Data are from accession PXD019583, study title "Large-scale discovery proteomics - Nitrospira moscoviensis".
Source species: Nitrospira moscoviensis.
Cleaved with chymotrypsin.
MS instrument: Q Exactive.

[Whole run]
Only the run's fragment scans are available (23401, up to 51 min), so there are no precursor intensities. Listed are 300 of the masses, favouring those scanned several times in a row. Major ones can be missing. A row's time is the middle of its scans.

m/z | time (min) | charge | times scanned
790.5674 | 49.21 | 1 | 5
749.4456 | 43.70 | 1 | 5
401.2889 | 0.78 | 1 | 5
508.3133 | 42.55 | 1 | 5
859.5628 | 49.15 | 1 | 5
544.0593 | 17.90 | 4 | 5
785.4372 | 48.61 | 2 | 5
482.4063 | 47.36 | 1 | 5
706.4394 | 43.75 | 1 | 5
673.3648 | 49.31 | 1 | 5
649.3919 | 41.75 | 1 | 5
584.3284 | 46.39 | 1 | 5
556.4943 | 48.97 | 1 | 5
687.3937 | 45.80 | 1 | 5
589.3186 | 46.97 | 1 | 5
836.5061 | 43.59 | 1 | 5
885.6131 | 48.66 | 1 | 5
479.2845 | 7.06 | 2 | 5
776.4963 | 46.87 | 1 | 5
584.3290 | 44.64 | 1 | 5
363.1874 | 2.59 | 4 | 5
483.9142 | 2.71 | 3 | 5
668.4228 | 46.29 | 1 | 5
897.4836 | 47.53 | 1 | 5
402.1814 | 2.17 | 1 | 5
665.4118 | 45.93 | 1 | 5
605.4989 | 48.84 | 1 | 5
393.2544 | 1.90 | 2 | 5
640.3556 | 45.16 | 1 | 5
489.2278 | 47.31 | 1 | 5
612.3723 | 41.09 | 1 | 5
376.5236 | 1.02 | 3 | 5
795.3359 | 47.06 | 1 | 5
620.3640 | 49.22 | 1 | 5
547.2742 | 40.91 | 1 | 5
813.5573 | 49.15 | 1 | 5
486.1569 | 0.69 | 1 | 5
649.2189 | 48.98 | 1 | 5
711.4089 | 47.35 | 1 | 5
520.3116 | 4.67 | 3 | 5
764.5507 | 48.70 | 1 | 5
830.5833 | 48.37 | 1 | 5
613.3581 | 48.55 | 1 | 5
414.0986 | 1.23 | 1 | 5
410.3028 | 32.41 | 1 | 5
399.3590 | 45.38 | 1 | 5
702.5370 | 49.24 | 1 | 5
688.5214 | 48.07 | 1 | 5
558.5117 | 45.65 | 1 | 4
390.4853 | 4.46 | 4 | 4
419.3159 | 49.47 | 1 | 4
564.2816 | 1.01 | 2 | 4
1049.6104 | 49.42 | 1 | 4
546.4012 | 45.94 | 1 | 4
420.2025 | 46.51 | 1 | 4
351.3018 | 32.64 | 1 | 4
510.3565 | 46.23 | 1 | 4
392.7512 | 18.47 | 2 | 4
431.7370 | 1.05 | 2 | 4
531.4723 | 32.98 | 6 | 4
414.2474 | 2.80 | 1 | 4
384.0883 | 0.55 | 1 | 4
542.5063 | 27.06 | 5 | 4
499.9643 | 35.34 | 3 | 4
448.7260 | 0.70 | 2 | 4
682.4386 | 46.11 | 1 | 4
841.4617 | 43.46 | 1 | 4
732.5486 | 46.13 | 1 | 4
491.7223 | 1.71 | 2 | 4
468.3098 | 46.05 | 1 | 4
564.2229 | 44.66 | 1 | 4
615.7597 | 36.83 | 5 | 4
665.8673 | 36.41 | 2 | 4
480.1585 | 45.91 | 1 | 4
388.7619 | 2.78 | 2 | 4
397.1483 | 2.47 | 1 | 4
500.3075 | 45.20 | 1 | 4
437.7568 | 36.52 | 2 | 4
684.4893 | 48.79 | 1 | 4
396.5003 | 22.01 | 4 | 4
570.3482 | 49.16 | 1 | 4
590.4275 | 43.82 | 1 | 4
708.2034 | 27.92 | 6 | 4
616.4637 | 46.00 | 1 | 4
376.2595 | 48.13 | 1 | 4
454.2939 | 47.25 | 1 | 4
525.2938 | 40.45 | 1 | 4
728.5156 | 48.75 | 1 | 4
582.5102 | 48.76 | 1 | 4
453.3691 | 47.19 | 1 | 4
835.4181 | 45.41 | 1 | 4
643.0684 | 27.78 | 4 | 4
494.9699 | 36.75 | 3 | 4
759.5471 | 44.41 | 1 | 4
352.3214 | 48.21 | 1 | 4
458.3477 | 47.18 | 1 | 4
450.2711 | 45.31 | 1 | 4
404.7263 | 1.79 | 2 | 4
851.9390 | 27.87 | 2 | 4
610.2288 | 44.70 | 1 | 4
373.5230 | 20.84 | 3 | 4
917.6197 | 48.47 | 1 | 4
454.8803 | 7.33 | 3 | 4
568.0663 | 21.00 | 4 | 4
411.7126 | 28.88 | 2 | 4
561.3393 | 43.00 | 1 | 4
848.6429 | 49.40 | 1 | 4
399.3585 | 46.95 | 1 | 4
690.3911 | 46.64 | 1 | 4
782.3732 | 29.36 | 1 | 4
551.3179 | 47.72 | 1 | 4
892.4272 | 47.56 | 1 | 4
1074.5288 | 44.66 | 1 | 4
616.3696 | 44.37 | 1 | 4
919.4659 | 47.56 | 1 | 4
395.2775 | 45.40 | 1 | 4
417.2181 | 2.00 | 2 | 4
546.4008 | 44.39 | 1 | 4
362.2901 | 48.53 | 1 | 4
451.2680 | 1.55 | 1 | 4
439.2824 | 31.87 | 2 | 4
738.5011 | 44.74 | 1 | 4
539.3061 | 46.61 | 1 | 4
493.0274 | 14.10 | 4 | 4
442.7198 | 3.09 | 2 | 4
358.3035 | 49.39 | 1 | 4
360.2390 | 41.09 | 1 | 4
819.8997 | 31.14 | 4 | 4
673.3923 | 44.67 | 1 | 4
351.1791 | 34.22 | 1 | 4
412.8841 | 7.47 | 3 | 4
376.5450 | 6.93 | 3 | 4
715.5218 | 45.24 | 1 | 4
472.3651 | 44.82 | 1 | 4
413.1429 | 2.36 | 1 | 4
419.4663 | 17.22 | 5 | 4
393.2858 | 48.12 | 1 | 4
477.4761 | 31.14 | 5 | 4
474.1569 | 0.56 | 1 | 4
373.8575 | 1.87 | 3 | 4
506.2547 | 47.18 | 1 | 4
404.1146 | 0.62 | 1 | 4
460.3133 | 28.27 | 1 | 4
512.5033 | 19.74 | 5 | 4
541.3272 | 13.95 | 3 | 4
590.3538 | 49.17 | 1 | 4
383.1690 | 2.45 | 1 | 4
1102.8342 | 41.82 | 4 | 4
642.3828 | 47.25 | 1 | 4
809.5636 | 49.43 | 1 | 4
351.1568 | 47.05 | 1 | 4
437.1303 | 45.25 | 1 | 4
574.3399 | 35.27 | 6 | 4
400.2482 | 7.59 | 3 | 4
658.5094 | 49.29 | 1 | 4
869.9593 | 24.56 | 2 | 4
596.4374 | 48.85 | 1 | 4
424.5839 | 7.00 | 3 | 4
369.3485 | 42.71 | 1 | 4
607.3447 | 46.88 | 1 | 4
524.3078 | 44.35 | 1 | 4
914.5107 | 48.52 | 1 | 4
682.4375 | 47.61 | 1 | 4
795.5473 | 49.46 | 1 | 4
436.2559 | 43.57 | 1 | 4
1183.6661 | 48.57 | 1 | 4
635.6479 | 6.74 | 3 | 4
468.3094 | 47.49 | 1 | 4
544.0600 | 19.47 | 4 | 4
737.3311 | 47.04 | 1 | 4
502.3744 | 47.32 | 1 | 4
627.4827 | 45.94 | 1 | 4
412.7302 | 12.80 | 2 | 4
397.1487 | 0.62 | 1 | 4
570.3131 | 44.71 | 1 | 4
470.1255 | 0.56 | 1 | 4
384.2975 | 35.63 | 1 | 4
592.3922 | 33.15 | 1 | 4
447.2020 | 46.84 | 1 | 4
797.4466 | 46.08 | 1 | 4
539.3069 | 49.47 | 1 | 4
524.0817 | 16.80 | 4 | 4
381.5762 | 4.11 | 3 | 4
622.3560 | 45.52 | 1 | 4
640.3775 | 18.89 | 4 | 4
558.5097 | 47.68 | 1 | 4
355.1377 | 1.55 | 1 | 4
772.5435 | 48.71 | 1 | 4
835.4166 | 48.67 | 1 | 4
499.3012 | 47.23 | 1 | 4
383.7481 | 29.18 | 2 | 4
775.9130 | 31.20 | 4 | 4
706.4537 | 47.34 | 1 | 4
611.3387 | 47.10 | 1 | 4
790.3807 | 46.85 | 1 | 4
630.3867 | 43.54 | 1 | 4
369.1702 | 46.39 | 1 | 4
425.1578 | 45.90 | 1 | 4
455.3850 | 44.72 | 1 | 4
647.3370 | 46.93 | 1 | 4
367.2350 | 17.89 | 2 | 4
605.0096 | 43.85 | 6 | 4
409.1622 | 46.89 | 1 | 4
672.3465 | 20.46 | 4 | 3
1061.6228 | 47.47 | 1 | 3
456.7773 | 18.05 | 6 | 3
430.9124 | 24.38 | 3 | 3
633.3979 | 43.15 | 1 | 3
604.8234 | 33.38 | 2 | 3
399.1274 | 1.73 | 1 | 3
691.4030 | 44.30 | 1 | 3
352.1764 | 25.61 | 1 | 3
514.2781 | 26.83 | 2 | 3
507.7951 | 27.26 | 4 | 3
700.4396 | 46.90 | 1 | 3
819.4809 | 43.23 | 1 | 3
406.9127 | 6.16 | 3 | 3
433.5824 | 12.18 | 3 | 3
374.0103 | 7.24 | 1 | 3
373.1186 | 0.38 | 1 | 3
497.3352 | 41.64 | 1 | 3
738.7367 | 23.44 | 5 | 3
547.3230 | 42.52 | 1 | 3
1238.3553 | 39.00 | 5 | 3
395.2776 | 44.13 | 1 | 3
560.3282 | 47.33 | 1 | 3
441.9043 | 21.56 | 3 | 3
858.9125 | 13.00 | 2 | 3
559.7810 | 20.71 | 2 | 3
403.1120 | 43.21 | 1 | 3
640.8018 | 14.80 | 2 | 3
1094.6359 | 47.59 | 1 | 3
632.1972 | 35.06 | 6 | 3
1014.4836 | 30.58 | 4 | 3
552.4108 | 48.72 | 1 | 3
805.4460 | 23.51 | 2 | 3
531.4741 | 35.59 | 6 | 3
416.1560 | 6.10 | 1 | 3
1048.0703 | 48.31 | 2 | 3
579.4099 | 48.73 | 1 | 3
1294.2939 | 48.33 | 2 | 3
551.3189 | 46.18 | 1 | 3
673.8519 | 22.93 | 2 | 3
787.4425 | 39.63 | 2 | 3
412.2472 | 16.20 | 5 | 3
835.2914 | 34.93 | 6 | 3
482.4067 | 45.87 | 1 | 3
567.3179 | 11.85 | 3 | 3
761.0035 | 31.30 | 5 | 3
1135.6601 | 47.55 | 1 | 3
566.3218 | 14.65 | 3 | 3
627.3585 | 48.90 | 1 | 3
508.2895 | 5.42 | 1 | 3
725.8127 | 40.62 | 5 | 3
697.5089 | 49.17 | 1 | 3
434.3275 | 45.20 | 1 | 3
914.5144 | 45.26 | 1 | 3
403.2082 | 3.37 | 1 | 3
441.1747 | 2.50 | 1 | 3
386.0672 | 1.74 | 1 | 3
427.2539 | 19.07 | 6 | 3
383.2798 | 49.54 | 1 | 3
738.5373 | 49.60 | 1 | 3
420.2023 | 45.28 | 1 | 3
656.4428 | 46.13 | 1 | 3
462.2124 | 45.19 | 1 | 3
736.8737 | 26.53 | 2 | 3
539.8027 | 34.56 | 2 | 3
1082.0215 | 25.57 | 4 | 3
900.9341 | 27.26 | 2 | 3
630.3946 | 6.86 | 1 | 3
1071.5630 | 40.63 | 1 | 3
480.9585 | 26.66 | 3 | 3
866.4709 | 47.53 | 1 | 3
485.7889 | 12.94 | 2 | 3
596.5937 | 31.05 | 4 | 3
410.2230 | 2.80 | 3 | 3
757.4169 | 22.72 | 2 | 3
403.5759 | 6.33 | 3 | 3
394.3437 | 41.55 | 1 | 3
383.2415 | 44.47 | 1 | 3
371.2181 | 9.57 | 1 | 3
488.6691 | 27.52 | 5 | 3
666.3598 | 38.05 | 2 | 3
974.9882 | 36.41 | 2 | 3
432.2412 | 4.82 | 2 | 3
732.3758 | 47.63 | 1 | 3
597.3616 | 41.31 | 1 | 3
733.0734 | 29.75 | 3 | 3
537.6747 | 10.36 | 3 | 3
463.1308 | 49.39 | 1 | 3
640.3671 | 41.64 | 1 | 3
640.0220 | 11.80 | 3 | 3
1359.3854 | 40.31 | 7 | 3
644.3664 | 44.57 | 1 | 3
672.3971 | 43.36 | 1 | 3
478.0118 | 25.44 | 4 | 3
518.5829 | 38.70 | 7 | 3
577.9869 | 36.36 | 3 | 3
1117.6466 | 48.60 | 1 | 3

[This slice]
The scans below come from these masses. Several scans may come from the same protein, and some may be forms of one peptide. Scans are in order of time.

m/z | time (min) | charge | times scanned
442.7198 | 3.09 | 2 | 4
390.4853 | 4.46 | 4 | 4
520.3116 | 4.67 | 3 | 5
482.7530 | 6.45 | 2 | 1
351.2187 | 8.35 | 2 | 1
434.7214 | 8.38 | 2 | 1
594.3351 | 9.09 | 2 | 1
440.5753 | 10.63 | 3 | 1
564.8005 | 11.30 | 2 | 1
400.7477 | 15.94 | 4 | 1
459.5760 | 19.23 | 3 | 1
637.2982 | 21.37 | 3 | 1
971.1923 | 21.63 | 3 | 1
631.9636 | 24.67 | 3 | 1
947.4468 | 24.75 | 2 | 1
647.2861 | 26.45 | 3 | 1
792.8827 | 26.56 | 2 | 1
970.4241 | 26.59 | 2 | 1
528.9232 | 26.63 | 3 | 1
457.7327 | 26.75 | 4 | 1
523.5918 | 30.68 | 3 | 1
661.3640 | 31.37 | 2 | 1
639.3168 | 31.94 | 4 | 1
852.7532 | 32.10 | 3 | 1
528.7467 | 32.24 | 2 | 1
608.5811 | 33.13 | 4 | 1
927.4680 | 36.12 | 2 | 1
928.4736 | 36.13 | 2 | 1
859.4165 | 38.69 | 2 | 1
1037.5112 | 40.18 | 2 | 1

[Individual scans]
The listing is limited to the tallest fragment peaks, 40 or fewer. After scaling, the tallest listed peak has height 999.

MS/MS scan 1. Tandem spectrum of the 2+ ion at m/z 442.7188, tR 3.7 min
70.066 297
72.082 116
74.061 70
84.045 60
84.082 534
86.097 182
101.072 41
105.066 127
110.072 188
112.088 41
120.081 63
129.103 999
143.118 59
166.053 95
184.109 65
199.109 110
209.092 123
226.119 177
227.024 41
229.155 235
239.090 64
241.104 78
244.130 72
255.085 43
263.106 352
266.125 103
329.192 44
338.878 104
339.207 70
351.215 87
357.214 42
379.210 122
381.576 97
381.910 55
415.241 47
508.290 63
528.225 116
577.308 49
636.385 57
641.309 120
What each peak is: 166.053 -> y1, 263.106 -> y2, 528.225 -> y5, 641.309 -> y6, 244.130 -> b2, 357.214 -> b3, 577.308 -> y6-64, 226.119 -> b2-18, 339.207 -> b3-18, 199.109 -> b4-17^2, 266.125 -> int GAH, 379.210 -> int LGAH, 70.066 -> imm P, 84.082 -> imm K-17, 86.097 -> imm L/I, 110.072 -> imm H
Candidate sequences:
1. DKLGAHPM(+15.99) (almost certain, 98%)

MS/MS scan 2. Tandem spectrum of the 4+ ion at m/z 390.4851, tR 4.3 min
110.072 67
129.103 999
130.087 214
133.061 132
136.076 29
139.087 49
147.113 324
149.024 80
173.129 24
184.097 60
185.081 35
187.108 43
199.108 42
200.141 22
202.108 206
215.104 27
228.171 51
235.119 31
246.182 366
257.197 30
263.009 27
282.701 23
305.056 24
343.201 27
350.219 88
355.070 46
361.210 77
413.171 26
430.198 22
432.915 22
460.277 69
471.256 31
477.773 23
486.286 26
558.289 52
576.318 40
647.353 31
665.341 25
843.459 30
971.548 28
What each peak is: 147.113 -> y1, 246.182 -> y2, 361.210 -> y3, 460.277 -> y4, 257.197 -> b2, 129.103 -> b2^2, 971.548 -> b9, 130.087 -> y1-17, 228.171 -> y2-18, 343.201 -> y3-18, 187.108 -> int VD-28, 200.141 -> int AK, 215.104 -> int VD
Candidate sequences:
1. KKKLEESGAKVDVK (highly likely, 90%)

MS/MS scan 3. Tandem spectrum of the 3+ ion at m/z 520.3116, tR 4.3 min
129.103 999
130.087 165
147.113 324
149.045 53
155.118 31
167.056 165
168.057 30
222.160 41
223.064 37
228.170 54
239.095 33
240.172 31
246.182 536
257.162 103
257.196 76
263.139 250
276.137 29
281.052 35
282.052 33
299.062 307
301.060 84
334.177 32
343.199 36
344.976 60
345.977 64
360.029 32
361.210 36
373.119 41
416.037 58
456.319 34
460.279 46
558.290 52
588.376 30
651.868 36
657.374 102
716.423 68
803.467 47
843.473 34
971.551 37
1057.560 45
Same neutral mass as scan 2, in a different charge state and at about the same time. The peaks in common include that scan's b2, b2^2, b9, y1, y2, y3 and y4.
What each peak is: 147.113 -> y1, 246.182 -> y2, 361.210 -> y3, 460.279 -> y4, 588.376 -> y5, 716.423 -> y7, 803.467 -> y8, 651.868 -> y12^2, 257.196 -> b2, 129.103 -> b2^2, 971.551 -> b9, 657.374 -> b12^2, 130.087 -> y1-17, 228.170 -> y2-18, 343.199 -> y3-18, 240.172 -> b2-17, 257.162 -> int GAK
Candidate sequences:
1. KKKLEESGAKVDVK (almost certain, 99%)

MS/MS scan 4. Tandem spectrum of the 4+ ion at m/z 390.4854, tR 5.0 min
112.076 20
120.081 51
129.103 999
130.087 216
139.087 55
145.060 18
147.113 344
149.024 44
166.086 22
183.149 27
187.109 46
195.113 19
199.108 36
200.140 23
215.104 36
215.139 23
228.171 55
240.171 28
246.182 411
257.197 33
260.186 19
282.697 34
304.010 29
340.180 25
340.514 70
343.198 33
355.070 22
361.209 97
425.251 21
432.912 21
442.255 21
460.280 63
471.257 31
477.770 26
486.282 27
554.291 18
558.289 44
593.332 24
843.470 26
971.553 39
The same neutral mass as scan 3, at another charge. Recurring here: that scan's b2, b2^2, b9, y1, y2, y3 and y4.
What each peak is: 147.113 -> y1, 246.182 -> y2, 361.209 -> y3, 460.280 -> y4, 257.197 -> b2, 129.103 -> b2^2, 971.553 -> b9, 486.282 -> b9^2, 130.087 -> y1-17, 228.171 -> y2-18, 343.198 -> y3-18, 240.171 -> b2-17, 477.770 -> b9-17^2, 145.060 -> int SG, 187.109 -> int VD-28, 200.140 -> int AK, 215.104 -> int VD
Candidate sequences:
1. KKKLEESGAKVDVK (highly likely, 90%)

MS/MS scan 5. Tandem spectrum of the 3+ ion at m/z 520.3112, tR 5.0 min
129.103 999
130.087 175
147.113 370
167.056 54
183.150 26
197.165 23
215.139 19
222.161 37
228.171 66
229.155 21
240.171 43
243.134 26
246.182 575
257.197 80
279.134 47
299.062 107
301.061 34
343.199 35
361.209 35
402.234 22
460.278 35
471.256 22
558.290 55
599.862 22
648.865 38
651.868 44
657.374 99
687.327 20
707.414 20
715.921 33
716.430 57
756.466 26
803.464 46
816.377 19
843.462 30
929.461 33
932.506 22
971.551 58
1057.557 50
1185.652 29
The same neutral mass as scan 2, in a different charge state. Recurring here: scan 2's b2, b2^2, b9, y1, y2, y3 and y4.
What each peak is: 147.113 -> y1, 246.182 -> y2, 361.209 -> y3, 460.278 -> y4, 716.430 -> y7, 803.464 -> y8, 402.234 -> y8^2, 932.506 -> y9, 651.868 -> y12^2, 715.921 -> y13^2, 257.197 -> b2, 129.103 -> b2^2, 756.466 -> b6, 971.551 -> b9, 599.862 -> b11^2, 657.374 -> b12^2, 130.087 -> y1-17, 228.171 -> y2-18, 229.155 -> y2-17, 343.199 -> y3-18, 240.171 -> b2-17, 648.865 -> b12-17^2, 215.139 -> int LE-28, 243.134 -> int LE
Candidate sequences:
1. KKKLEESGAKVDVK (almost certain, 99%)

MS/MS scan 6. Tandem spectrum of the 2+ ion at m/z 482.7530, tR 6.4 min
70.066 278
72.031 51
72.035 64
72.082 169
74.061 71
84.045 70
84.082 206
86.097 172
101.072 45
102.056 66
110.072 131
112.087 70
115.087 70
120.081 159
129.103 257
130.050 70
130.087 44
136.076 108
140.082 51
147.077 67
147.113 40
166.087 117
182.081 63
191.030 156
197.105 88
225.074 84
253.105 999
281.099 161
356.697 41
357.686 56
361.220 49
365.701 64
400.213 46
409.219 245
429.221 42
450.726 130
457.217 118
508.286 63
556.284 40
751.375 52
What each peak is: 166.087 -> y1, 409.219 -> y3, 508.286 -> y4, 751.375 -> y6, 457.217 -> b4, 556.284 -> b5, 356.697 -> b6^2, 400.213 -> b7^2, 197.105 -> b2-17, 429.221 -> a4, 72.082 -> imm V, 84.045 -> imm E-18, 102.056 -> imm E, 112.087 -> imm R-17, 120.081 -> imm F
Candidate sequences:
1. GRNEVRSF (highly likely, 90%)

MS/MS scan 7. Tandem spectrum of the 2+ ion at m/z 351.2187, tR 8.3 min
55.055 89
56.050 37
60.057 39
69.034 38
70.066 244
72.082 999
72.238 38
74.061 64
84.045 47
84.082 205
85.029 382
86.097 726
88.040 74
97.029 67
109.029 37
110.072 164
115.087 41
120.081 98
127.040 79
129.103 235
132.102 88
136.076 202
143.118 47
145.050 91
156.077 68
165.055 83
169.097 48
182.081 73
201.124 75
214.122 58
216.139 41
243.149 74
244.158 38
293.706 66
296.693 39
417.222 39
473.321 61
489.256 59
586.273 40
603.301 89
What each peak is: none made
Candidate sequences: unidentified

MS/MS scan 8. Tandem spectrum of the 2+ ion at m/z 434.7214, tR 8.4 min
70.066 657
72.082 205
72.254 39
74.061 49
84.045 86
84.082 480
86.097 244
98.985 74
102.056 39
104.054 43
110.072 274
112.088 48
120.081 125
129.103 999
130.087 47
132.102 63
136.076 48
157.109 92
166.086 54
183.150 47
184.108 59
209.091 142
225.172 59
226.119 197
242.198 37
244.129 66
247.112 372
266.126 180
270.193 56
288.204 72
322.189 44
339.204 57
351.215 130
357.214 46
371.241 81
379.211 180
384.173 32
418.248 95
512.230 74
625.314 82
Against scan 1, the neutral mass is about 15.99 Da lighter. The peaks in common include scan 1's b2 and b3. Shifted by that mass: scan 1's y2 to 247.112, y5 to 512.230, y6 to 625.314.
What each peak is: 247.112 -> y2, 384.173 -> y3, 512.230 -> y5, 625.314 -> y6, 244.129 -> b2, 357.214 -> b3, 226.119 -> b2-18, 339.204 -> b3-18, 266.126 -> int GAH, 379.211 -> int LGAH, 70.066 -> imm P, 84.082 -> imm K-17, 86.097 -> imm L/I, 104.054 -> imm M, 110.072 -> imm H
Candidate sequences:
1. DKLGAHPM (highly likely, 95%)

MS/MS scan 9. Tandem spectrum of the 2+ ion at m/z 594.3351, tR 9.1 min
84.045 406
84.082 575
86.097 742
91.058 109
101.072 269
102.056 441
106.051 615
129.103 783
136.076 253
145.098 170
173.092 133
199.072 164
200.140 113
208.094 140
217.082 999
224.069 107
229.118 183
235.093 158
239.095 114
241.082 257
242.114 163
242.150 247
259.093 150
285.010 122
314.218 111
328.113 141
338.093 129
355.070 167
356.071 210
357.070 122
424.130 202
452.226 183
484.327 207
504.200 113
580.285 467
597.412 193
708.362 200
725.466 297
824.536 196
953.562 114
What each peak is: 106.051 -> y1, 235.093 -> y2, 314.218 -> b3, 484.327 -> b5, 597.412 -> b6, 725.466 -> b7, 824.536 -> b8, 953.562 -> b9, 217.082 -> y2-18, 84.045 -> imm E-18, 84.082 -> imm K-17, 86.097 -> imm L/I, 101.072 -> imm Q, 102.056 -> imm E
Candidate sequences:
1. KGKAVIQVEES (almost certain, 99%)

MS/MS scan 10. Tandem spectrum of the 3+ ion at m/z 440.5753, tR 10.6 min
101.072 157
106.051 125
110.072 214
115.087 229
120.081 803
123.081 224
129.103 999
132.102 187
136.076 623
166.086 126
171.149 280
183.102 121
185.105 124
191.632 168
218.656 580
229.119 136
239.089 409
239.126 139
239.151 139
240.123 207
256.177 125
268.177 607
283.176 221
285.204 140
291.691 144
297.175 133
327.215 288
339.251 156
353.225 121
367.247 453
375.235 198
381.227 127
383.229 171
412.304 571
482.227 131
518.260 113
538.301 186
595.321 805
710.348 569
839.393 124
What each peak is: 132.102 -> y1, 375.235 -> y3, 538.301 -> y4, 595.321 -> y5, 710.348 -> y6, 839.393 -> y7, 518.260 -> y9^2, 285.204 -> b2, 268.177 -> b2-17, 367.247 -> b3-17, 297.175 -> b5-17^2, 136.076 -> imm Y
Candidate sequences:
1. KRVPEDGYRSL (almost certain, 99%)

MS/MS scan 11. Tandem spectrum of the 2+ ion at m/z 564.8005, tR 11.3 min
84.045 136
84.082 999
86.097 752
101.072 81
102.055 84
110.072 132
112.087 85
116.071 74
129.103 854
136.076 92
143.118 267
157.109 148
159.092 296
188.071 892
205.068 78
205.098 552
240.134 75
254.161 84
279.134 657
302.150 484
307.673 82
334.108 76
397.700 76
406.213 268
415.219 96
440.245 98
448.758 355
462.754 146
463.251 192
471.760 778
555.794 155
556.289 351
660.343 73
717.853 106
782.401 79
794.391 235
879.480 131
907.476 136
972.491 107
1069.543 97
What each peak is: 205.098 -> y1, 972.491 -> y8, 254.161 -> b2, 406.213 -> b7^2, 462.754 -> b8^2, 794.391 -> b7-17, 397.700 -> b7-17^2, 907.476 -> b8-17, 555.794 -> precursor-18^2, 556.289 -> precursor-17^2, 84.045 -> imm E-18, 86.097 -> imm L/I, 101.072 -> imm Q, 102.055 -> imm E, 112.087 -> imm R-17, 159.092 -> imm W
Candidate sequences:
1. RPREQSGIW (highly likely, 90%)

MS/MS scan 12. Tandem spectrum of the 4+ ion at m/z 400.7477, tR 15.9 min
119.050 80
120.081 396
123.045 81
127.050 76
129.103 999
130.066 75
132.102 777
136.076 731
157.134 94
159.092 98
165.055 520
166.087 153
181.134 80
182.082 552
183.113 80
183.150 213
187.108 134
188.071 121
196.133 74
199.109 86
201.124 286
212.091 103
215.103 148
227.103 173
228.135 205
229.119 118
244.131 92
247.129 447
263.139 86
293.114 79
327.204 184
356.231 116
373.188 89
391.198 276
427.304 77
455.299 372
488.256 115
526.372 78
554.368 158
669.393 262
What each peak is: none made
Candidate sequences: not identified

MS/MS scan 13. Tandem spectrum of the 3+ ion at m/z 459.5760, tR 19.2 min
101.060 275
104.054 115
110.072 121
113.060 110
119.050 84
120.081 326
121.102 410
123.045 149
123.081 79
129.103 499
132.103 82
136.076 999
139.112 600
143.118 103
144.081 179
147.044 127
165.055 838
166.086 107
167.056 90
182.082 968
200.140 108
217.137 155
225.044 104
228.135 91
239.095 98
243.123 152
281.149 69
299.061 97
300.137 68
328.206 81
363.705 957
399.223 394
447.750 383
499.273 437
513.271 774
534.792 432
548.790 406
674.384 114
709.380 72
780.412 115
What each peak is: 182.082 -> y1, 281.149 -> y2, 363.705 -> b6^2, 399.223 -> b7^2, 447.750 -> b8^2, 513.271 -> b9^2, 548.790 -> b10^2, 709.380 -> b6-17, 780.412 -> b7-17, 300.137 -> int APM, 104.054 -> imm M, 136.076 -> imm Y
Candidate sequences:
1. RRNALDAPMAVY (almost certain, 99%)

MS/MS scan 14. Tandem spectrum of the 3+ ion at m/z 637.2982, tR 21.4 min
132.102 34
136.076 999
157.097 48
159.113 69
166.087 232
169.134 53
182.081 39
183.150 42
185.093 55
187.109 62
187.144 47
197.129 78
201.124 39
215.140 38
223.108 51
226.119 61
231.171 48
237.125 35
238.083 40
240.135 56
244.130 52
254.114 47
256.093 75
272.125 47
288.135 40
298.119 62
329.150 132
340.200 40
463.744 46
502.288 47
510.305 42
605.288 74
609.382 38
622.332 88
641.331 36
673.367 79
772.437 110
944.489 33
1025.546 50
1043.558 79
What each peak is: 166.087 -> y1, 329.150 -> y2, 244.130 -> b2, 622.332 -> b6, 605.288 -> b12^2, 226.119 -> b2-18, 157.097 -> int GV, 272.125 -> int GVD, 136.076 -> imm Y
Candidate sequences:
1. DKLGAHPM(+15.99)QSAGVDGTYF (highly likely, 90%)

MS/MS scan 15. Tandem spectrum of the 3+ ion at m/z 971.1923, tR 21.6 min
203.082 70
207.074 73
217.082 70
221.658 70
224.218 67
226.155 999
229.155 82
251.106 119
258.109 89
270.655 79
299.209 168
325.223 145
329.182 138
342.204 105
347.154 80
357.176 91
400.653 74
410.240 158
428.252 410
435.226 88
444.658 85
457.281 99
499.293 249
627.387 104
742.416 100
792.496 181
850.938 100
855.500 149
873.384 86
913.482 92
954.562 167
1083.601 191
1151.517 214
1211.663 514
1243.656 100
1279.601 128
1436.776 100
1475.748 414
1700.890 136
What each peak is: 251.106 -> y2, 1151.517 -> y11, 1279.601 -> y12, 1475.748 -> y14, 1700.890 -> y16, 850.938 -> y16^2, 299.209 -> b3, 428.252 -> b4, 499.293 -> b5, 627.387 -> b6, 742.416 -> b7, 855.500 -> b8, 954.562 -> b9, 1083.601 -> b10, 1211.663 -> b12, 410.240 -> b4-18, 217.082 -> int DT, 226.155 -> int PK, 258.109 -> int EGA, 325.223 -> int KPV, 329.182 -> int KEA, 342.204 -> int LVE, 357.176 -> int VEGA
Candidate sequences:
1. GLKEAKDLVEGAPKPVKTGVAKEEADTM (highly likely, 90%)

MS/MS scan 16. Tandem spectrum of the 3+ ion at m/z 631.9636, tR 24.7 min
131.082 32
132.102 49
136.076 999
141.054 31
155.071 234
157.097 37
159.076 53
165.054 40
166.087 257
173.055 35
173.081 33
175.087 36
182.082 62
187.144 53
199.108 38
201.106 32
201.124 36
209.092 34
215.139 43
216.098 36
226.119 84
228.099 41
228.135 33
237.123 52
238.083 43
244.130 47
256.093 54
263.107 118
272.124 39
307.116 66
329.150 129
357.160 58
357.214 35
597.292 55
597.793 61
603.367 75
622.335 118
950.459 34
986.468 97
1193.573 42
Relative to scan 14, the neutral mass is about 16.00 Da lighter. The peaks in common include that scan's b2, b6, y1 and y2. Shifted by that mass, divided by the ion's charge: that scan's b12^2 to 597.292.
What each peak is: 166.087 -> y1, 329.150 -> y2, 244.130 -> b2, 357.214 -> b3, 622.335 -> b6, 1193.573 -> b12, 597.292 -> b12^2, 226.119 -> b2-18, 199.108 -> b4-17^2, 131.082 -> int SA-28, 157.097 -> int GV, 159.076 -> int SA, 173.055 -> int DG, 216.098 -> int QS, 228.135 -> int AGV, 272.124 -> int GVD, 357.160 -> int PMQ, 136.076 -> imm Y, 597.793 -> b12^2 isotope
Candidate sequences:
1. DKLGAHPMQSAGVDGTYF (highly likely, 90%)

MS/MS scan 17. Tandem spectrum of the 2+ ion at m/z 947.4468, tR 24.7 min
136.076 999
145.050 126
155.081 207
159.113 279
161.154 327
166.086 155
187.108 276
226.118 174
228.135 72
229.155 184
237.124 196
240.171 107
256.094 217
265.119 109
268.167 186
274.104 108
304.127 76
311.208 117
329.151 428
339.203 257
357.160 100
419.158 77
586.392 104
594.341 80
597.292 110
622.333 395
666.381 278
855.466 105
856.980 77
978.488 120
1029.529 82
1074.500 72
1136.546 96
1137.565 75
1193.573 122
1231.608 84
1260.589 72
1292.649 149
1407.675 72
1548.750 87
Same neutral mass as scan 16, at another charge and at about the same time. Recurring here: that scan's b6, b12, b12^2, y1 and y2.
What each peak is: 166.086 -> y1, 329.151 -> y2, 622.333 -> b6, 978.488 -> b9, 1136.546 -> b11, 1193.573 -> b12, 597.292 -> b12^2, 1292.649 -> b13, 1407.675 -> b14, 226.118 -> b2-18, 339.203 -> b3-18, 594.341 -> a6, 228.135 -> int AGV, 237.124 -> int TY-28, 256.094 -> int DGT-18, 265.119 -> int TY, 274.104 -> int DGT, 357.160 -> int PMQ, 136.076 -> imm Y
Candidate sequences:
1. DKLGAHPMQSAGVDGTYF (highly likely, 90%)

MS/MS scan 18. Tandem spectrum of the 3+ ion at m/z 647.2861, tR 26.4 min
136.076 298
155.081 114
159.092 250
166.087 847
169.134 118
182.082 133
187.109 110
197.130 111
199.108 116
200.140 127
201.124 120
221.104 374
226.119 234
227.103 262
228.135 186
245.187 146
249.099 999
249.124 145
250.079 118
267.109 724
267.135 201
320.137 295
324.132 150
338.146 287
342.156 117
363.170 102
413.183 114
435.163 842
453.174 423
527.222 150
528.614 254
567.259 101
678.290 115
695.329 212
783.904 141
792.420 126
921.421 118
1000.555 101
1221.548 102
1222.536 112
What each peak is: 166.087 -> y1, 267.135 -> y2, 567.259 -> y4, 267.109 -> b2, 338.146 -> b3, 453.174 -> b4, 678.290 -> b6, 249.124 -> y2-18, 363.170 -> y3-18, 249.099 -> b2-18, 320.137 -> b3-18, 435.163 -> b4-18, 199.108 -> int PE-28, 226.119 -> int PQ, 227.103 -> int PE, 324.132 -> int HAD, 342.156 -> int GFH, 413.183 -> int PEW, 695.329 -> int PQQGFH, 159.092 -> imm W
Candidate sequences:
1. EHADPQQGFHPEWNTF (highly likely, 90%)

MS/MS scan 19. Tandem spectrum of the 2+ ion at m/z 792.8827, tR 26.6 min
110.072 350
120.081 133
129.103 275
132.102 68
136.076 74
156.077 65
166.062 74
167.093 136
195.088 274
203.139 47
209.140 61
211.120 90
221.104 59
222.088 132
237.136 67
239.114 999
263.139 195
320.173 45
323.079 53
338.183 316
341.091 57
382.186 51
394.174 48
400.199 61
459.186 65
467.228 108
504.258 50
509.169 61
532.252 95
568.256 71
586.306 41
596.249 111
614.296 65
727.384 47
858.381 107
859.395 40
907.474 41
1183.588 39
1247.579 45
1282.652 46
What each peak is: 263.139 -> y2, 400.199 -> y3, 858.381 -> y7, 1247.579 -> y10, 239.114 -> b2, 338.183 -> b3, 467.228 -> b4, 614.296 -> b5, 727.384 -> b6, 382.186 -> y3-18, 907.474 -> y8-64, 1183.588 -> y10-64, 1282.652 -> y11-64, 221.104 -> b2-18, 320.173 -> b3-18, 211.120 -> a2, 209.140 -> int HV-28, 237.136 -> int HV, 596.249 -> int PVM(+15.99)DH, 110.072 -> imm H, 120.081 -> imm F
Candidate sequences:
1. THVEFLPVM(+15.99)DHPF (almost certain, 99%)

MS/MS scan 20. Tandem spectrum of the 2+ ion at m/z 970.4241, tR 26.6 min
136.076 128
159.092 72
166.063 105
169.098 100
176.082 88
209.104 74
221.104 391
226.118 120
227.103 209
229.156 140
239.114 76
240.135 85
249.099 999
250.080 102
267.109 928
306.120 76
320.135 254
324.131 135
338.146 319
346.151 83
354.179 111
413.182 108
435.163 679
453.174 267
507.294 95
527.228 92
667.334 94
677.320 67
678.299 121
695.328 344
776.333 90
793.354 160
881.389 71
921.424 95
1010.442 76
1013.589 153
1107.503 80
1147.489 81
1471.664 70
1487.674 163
Same neutral mass as scan 18, at another charge and at about the same time. Shared peaks include scan 18's b2, b3 and b4.
What each peak is: 793.354 -> y6, 1487.674 -> y12, 267.109 -> b2, 338.146 -> b3, 453.174 -> b4, 1010.442 -> b9, 1147.489 -> b10, 776.333 -> y6-17, 249.099 -> b2-18, 320.135 -> b3-18, 435.163 -> b4-18, 239.114 -> a2, 209.104 -> int HA, 226.118 -> int PQ, 227.103 -> int PE, 324.131 -> int HAD, 354.179 -> int PQQ, 413.182 -> int PEW, 527.228 -> int PEWN, 695.328 -> int PQQGFH, 159.092 -> imm W
Candidate sequences:
1. EHADPQQGFHPEWNTF (highly likely, 90%)

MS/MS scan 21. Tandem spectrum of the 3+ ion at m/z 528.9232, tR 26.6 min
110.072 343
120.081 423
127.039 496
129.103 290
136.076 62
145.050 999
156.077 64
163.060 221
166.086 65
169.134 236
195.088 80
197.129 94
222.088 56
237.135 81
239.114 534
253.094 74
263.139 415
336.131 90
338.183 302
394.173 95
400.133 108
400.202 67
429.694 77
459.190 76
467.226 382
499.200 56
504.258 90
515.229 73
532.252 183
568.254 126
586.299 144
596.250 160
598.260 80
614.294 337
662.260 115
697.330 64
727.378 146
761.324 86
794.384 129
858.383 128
Same neutral mass as scan 19, at another charge and at about the same time. The peaks in common include that scan's b2, b3, b4, b5, b6, y2, y3 and y7.
What each peak is: 166.086 -> y1, 263.139 -> y2, 400.202 -> y3, 515.229 -> y4, 662.260 -> y5, 761.324 -> y6, 858.383 -> y7, 429.694 -> y7^2, 239.114 -> b2, 338.183 -> b3, 467.226 -> b4, 614.294 -> b5, 727.378 -> b6, 598.260 -> y5-64, 697.330 -> y6-64, 794.384 -> y7-64, 586.299 -> a5, 169.134 -> int PV-28, 197.129 -> int PV, 237.135 -> int HV, 253.094 -> int DH, 459.190 -> int PVM(+15.99)D, 499.200 -> int VM(+15.99)DH, 596.250 -> int PVM(+15.99)DH, 110.072 -> imm H, 120.081 -> imm F
Candidate sequences:
1. THVEFLPVM(+15.99)DHPF (almost certain, 99%)

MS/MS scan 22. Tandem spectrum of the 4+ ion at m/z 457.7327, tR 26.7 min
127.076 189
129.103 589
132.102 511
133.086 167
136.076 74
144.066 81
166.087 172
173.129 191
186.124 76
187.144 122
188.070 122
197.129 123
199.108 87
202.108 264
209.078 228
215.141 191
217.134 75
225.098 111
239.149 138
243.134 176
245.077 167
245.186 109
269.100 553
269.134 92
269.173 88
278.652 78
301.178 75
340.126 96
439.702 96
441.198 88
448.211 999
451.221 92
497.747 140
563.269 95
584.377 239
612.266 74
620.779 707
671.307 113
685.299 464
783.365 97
What each peak is: 132.102 -> y1, 245.186 -> y2, 225.098 -> b2, 340.126 -> b3, 448.211 -> b8^2, 497.747 -> b9^2, 563.269 -> b10^2, 620.779 -> b11^2, 685.299 -> b12^2, 439.702 -> b8-17^2, 612.266 -> b11-17^2, 783.365 -> b14-18^2, 187.144 -> int IT-28, 197.129 -> int IT-18, 215.141 -> int IT, 243.134 -> int EI, 245.077 -> int DE
Candidate sequences:
1. SHDRRGADVMDEITIL (almost certain, 99%)

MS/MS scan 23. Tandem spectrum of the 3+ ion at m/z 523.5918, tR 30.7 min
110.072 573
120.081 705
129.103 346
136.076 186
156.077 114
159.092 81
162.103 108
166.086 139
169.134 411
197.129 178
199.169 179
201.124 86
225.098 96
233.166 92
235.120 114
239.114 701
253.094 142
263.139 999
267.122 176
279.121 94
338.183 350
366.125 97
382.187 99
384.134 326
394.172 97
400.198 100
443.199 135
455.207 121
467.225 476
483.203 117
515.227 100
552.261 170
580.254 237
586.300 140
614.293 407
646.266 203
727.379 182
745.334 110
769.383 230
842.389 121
Against scan 21, the neutral mass is about 15.99 Da lighter. Recurring here: that scan's b3, b4, b5, b6, y1, y2, y3 and y4. Shifted by that mass: that scan's y5 to 646.266, y6 to 745.334, y7 to 842.389.
What each peak is: 166.086 -> y1, 263.139 -> y2, 400.198 -> y3, 515.227 -> y4, 646.266 -> y5, 745.334 -> y6, 842.389 -> y7, 239.114 -> b2, 338.183 -> b3, 467.225 -> b4, 614.293 -> b5, 727.379 -> b6, 382.187 -> y3-18, 586.300 -> a5, 169.134 -> int PV-28, 197.129 -> int PV, 225.098 -> int DH-28, 235.120 -> int HP, 253.094 -> int DH, 384.134 -> int MDH, 443.199 -> int PVMD, 483.203 -> int VMDH, 580.254 -> int PVMDH, 110.072 -> imm H, 120.081 -> imm F
Candidate sequences:
1. THVEFLPVMDHPF (almost certain, 99%)

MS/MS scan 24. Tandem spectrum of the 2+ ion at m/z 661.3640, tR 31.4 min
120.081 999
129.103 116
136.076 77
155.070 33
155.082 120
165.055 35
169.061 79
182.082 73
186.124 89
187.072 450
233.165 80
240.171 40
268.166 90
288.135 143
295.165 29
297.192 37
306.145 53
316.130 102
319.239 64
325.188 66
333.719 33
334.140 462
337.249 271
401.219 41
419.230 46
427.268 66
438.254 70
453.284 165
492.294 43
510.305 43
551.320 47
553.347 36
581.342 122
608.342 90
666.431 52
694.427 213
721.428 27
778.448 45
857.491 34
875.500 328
What each peak is: 182.082 -> y1, 295.165 -> y2, 551.320 -> y5, 608.342 -> y6, 721.428 -> y7, 778.448 -> y8, 875.500 -> y9, 438.254 -> y9^2, 187.072 -> b2, 334.140 -> b3, 169.061 -> b2-18, 316.130 -> b3-18, 306.145 -> a3, 155.082 -> int PG, 186.124 -> int GK, 268.166 -> int IPG, 325.188 -> int PGIG, 453.284 -> int PGIGK, 510.305 -> int PGIGKG, 120.081 -> imm F, 136.076 -> imm Y
Candidate sequences:
1. EGFIPGIGKGALY (almost certain, 99%)

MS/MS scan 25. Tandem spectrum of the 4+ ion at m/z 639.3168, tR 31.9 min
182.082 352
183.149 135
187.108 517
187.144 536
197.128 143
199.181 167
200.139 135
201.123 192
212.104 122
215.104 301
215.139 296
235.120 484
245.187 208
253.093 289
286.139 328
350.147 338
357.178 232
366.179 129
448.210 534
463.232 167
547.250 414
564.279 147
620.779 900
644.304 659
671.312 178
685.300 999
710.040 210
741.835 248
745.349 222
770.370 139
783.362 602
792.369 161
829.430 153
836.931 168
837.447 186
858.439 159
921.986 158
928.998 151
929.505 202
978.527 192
Compared with scan 22, this peptide measures about 726.34 Da heavier. The peaks in common include scan 22's b8^2, b11^2 and b12^2. Shifted by that mass: that scan's y1 to 858.439 (y7 here).
What each peak is: 182.082 -> y1, 547.250 -> y4, 644.304 -> y5, 745.349 -> y6, 858.439 -> y7, 448.210 -> b8^2, 620.779 -> b11^2, 685.300 -> b12^2, 741.835 -> b13^2, 792.369 -> b14^2, 783.362 -> b14-18^2, 187.108 -> int DV-28, 187.144 -> int IT-28, 197.128 -> int IT-18, 215.104 -> int DV, 215.139 -> int IT, 235.120 -> int PH, 253.093 -> int HD, 286.139 -> int ADV, 350.147 -> int PHD, 366.179 -> int HDL, 463.232 -> int PHDL
Candidate sequences:
1. SHDRRGADVMDEITILTPHDLY (highly likely, 90%)

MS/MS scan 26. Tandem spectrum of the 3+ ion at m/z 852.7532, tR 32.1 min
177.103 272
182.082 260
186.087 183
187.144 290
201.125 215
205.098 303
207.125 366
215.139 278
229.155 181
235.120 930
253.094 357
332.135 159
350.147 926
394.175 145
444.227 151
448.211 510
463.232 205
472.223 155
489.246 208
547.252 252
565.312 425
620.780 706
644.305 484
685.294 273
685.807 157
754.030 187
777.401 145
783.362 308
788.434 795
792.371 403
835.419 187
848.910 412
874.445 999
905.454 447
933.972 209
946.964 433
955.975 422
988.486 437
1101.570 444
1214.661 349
What each peak is: 182.082 -> y1, 547.252 -> y4, 644.305 -> y5, 448.211 -> b8^2, 620.780 -> b11^2, 792.371 -> b14^2, 848.910 -> b15^2, 905.454 -> b16^2, 955.975 -> b17^2, 783.362 -> b14-18^2, 946.964 -> b17-18^2, 350.147 -> int PHD, 463.232 -> int PHDL
Candidate sequences:
1. SHDRRGADVMDEITILTPHDLY isolated at M+2 (highly likely, 90%)

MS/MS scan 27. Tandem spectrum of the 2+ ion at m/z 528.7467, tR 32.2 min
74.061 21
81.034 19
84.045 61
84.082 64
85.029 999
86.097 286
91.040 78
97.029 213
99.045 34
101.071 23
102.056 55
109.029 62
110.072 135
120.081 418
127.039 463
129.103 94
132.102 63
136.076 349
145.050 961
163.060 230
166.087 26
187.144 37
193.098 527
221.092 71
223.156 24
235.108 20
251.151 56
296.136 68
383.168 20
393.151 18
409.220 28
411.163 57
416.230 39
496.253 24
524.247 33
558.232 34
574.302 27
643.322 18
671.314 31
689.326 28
What each peak is: 166.087 -> y1, 416.230 -> y3, 574.302 -> y5, 689.326 -> y6, 221.092 -> b2, 671.314 -> y6-18, 193.098 -> a2, 296.136 -> int GTH, 409.220 -> int GTHL, 411.163 -> int DGTH, 74.061 -> imm T, 86.097 -> imm L/I, 110.072 -> imm H, 120.081 -> imm F, 136.076 -> imm Y
Candidate sequences:
1. GYFDGTHLF (more likely than not, 65%)

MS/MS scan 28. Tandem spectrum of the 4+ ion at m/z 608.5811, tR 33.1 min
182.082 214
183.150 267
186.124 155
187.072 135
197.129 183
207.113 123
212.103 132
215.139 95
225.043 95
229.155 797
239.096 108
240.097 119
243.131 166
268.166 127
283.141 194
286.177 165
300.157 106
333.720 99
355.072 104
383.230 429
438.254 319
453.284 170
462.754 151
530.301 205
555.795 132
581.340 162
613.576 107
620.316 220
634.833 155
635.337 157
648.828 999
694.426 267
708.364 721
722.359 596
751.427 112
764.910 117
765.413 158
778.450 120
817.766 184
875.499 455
Compared with scan 24, this peptide measures about 1109.58 Da heavier. Shared peaks include scan 24's y1, y8, y9 and y9^2.
What each peak is: 182.082 -> y1, 778.450 -> y8, 875.499 -> y9, 438.254 -> y9^2, 462.754 -> b8^2, 555.795 -> b9^2, 620.316 -> b10^2, 648.828 -> b11^2, 722.359 -> b12^2, 268.166 -> int IPG, 453.284 -> int PGIGK
Candidate sequences:
1. RPREQSGIWEGFIPGIGKGALY (highly likely, 90%)

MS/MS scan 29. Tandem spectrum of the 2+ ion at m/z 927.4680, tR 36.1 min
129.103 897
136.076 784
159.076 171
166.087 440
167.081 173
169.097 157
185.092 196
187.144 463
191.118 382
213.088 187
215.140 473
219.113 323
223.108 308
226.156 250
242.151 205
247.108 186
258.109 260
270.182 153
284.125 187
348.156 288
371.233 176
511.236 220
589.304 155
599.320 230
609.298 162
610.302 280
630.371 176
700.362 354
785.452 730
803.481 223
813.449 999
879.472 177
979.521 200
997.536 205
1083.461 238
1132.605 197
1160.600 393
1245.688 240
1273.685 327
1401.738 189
What each peak is: 166.087 -> y1, 223.108 -> y2, 599.320 -> b5, 700.362 -> b6, 813.449 -> b7, 997.536 -> b9, 1160.600 -> b10, 1273.685 -> b11, 1401.738 -> b12, 979.521 -> b9-18, 785.452 -> a7, 1132.605 -> a10, 1245.688 -> a11, 348.156 -> int PSY, 589.304 -> int PSYLQ, 136.076 -> imm Y
Candidate sequences:
1. RELAETLPSYLQETGF (almost certain, 99%)

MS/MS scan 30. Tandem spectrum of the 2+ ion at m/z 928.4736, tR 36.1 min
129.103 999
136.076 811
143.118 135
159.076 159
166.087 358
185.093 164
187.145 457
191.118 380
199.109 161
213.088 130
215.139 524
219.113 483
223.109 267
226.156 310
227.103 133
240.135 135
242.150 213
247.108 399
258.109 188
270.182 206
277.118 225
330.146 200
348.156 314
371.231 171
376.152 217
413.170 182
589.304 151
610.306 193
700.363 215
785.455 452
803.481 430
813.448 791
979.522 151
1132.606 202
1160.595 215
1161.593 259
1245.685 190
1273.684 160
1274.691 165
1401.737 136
What each peak is: 166.087 -> y1, 223.109 -> y2, 700.363 -> b6, 813.448 -> b7, 1160.595 -> b10, 1273.684 -> b11, 1401.737 -> b12, 979.522 -> b9-18, 785.455 -> a7, 1132.606 -> a10, 1245.685 -> a11, 330.146 -> int PSY-18, 348.156 -> int PSY, 136.076 -> imm Y, 1161.593 -> b10 isotope, 1274.691 -> b11 isotope
Candidate sequences:
1. RELAETLPSYLQETGF isolated at M+2 (highly likely, 90%)

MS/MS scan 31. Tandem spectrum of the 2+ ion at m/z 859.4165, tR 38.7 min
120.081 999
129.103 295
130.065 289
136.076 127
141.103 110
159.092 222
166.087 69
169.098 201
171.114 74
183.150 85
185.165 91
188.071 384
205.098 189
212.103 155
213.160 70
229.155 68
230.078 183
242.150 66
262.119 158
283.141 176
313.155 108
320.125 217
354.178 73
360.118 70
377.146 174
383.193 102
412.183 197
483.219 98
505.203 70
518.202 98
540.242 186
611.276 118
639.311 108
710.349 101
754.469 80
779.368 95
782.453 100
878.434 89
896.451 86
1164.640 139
What each peak is: 205.098 -> y1, 320.125 -> y2, 169.098 -> b2, 283.141 -> b3, 354.178 -> b4, 483.219 -> b5, 611.276 -> b6, 710.349 -> b7, 896.451 -> b9, 779.368 -> b8-18, 878.434 -> b9-18, 141.103 -> a2, 171.114 -> int IG, 185.165 -> int VI-28, 212.103 -> int PN, 213.160 -> int VI, 230.078 -> int ND, 242.150 -> int IGA, 262.119 -> int FN, 377.146 -> int FND, 412.183 -> int PNAE, 540.242 -> int PNAEQ, 639.311 -> int PNAEQV, 120.081 -> imm F, 159.092 -> imm W
Candidate sequences:
1. APNAEQVSVIGAFNDW (almost certain, 99%)

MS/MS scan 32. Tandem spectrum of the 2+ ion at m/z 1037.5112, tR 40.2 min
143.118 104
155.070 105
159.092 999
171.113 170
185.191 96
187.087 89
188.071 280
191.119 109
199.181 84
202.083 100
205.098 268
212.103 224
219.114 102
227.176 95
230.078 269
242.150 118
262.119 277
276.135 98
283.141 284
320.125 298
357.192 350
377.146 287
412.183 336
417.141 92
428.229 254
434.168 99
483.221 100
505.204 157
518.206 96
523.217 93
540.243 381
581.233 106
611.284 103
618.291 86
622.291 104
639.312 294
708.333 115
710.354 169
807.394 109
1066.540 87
Against scan 31, this peptide measures about 356.19 Da heavier. Shared peaks include that scan's y1 and y2. Moved by the same mass: that scan's b4 to 710.354 (b7 here), b7 to 1066.540 (b10 here).
What each peak is: 205.098 -> y1, 320.125 -> y2, 434.168 -> y3, 581.233 -> y4, 171.113 -> b2, 357.192 -> b3, 428.229 -> b4, 710.354 -> b7, 1066.540 -> b10, 187.087 -> y1-18, 417.141 -> y3-17, 622.291 -> b6-17, 143.118 -> a2, 191.119 -> int AF-28, 202.083 -> int ND-28, 212.103 -> int PN, 219.114 -> int AF, 230.078 -> int ND, 242.150 -> int IGA, 262.119 -> int FN, 276.135 -> int GAF, 283.141 -> int APN, 377.146 -> int FND, 412.183 -> int PNAE, 540.243 -> int PNAEQ, 639.312 -> int PNAEQV, 159.092 -> imm W
Candidate sequences:
1. AVWAPNAEQVSVIGAFNDW (almost certain, 99%)

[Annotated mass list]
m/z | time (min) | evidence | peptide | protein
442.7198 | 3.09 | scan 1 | DKLGAHPM(+15.99) | glgB
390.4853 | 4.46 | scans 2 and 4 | KKKLEESGAKVDVK | rplJL
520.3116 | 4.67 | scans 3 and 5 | KKKLEESGAKVDVK | rplJL
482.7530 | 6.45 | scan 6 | GRNEVRSF | glgB
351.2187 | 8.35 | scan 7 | unassigned | -
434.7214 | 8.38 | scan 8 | DKLGAHPM | glgB
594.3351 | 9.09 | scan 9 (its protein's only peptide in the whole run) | KGKAVIQVEES | rpmF (rests on one peptide)
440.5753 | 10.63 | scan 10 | KRVPEDGYRSL | glgB
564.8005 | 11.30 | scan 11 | RPREQSGIW | glgB
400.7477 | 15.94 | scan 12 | unassigned | -
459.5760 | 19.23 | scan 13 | RRNALDAPMAVY | glgB
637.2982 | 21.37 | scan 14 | DKLGAHPM(+15.99)QSAGVDGTYF | glgB
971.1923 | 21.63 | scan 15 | GLKEAKDLVEGAPKPVKTGVAKEEADTM | rplJL
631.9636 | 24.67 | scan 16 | DKLGAHPMQSAGVDGTYF | glgB
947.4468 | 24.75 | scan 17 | DKLGAHPMQSAGVDGTYF | glgB
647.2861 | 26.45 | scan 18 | EHADPQQGFHPEWNTF | glgB
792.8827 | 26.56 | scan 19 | THVEFLPVM(+15.99)DHPF | glgB
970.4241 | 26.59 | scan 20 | EHADPQQGFHPEWNTF | glgB
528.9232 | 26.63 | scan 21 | THVEFLPVM(+15.99)DHPF | glgB
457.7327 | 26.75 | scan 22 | SHDRRGADVMDEITIL | glgB
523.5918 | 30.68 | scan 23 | THVEFLPVMDHPF | glgB
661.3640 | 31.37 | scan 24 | EGFIPGIGKGALY | glgB
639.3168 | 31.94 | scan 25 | SHDRRGADVMDEITILTPHDLY | glgB
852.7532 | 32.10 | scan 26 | SHDRRGADVMDEITILTPHDLY isolated at M+2 | glgB
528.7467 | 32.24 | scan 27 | GYFDGTHLF (uncertain) | glgB, if the peptide is right
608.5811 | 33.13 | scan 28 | RPREQSGIWEGFIPGIGKGALY | glgB
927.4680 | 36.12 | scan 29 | RELAETLPSYLQETGF | glgB
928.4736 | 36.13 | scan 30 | RELAETLPSYLQETGF isolated at M+2 | glgB
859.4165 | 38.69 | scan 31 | APNAEQVSVIGAFNDW | glgB
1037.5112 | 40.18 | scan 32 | AVWAPNAEQVSVIGAFNDW | glgB

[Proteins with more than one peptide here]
- Scans 1, 6, 8, 10, 11, 13, 14, 16, 17, 18, 19, 20, 21, 22, 23, 24, 25, 26, 28, 29, 30, 31 and 32: 15 peptides of 1,4-alpha-glucan branching enzyme GlgB (glgB, A0A0K2GH17). These scans cover residues 2-23, 35-71, 79-100, 151-162, 170-180, 183-211, 275-290 and 295-302 of its 645 residues. Scan 27 may belong here too.
- Scans 2, 3, 4, 5 and 15: 2 peptides of Multifunctional fusion protein (rplJL, A0A0K2G9H7). These scans cover residues 271-312 of its 312 residues.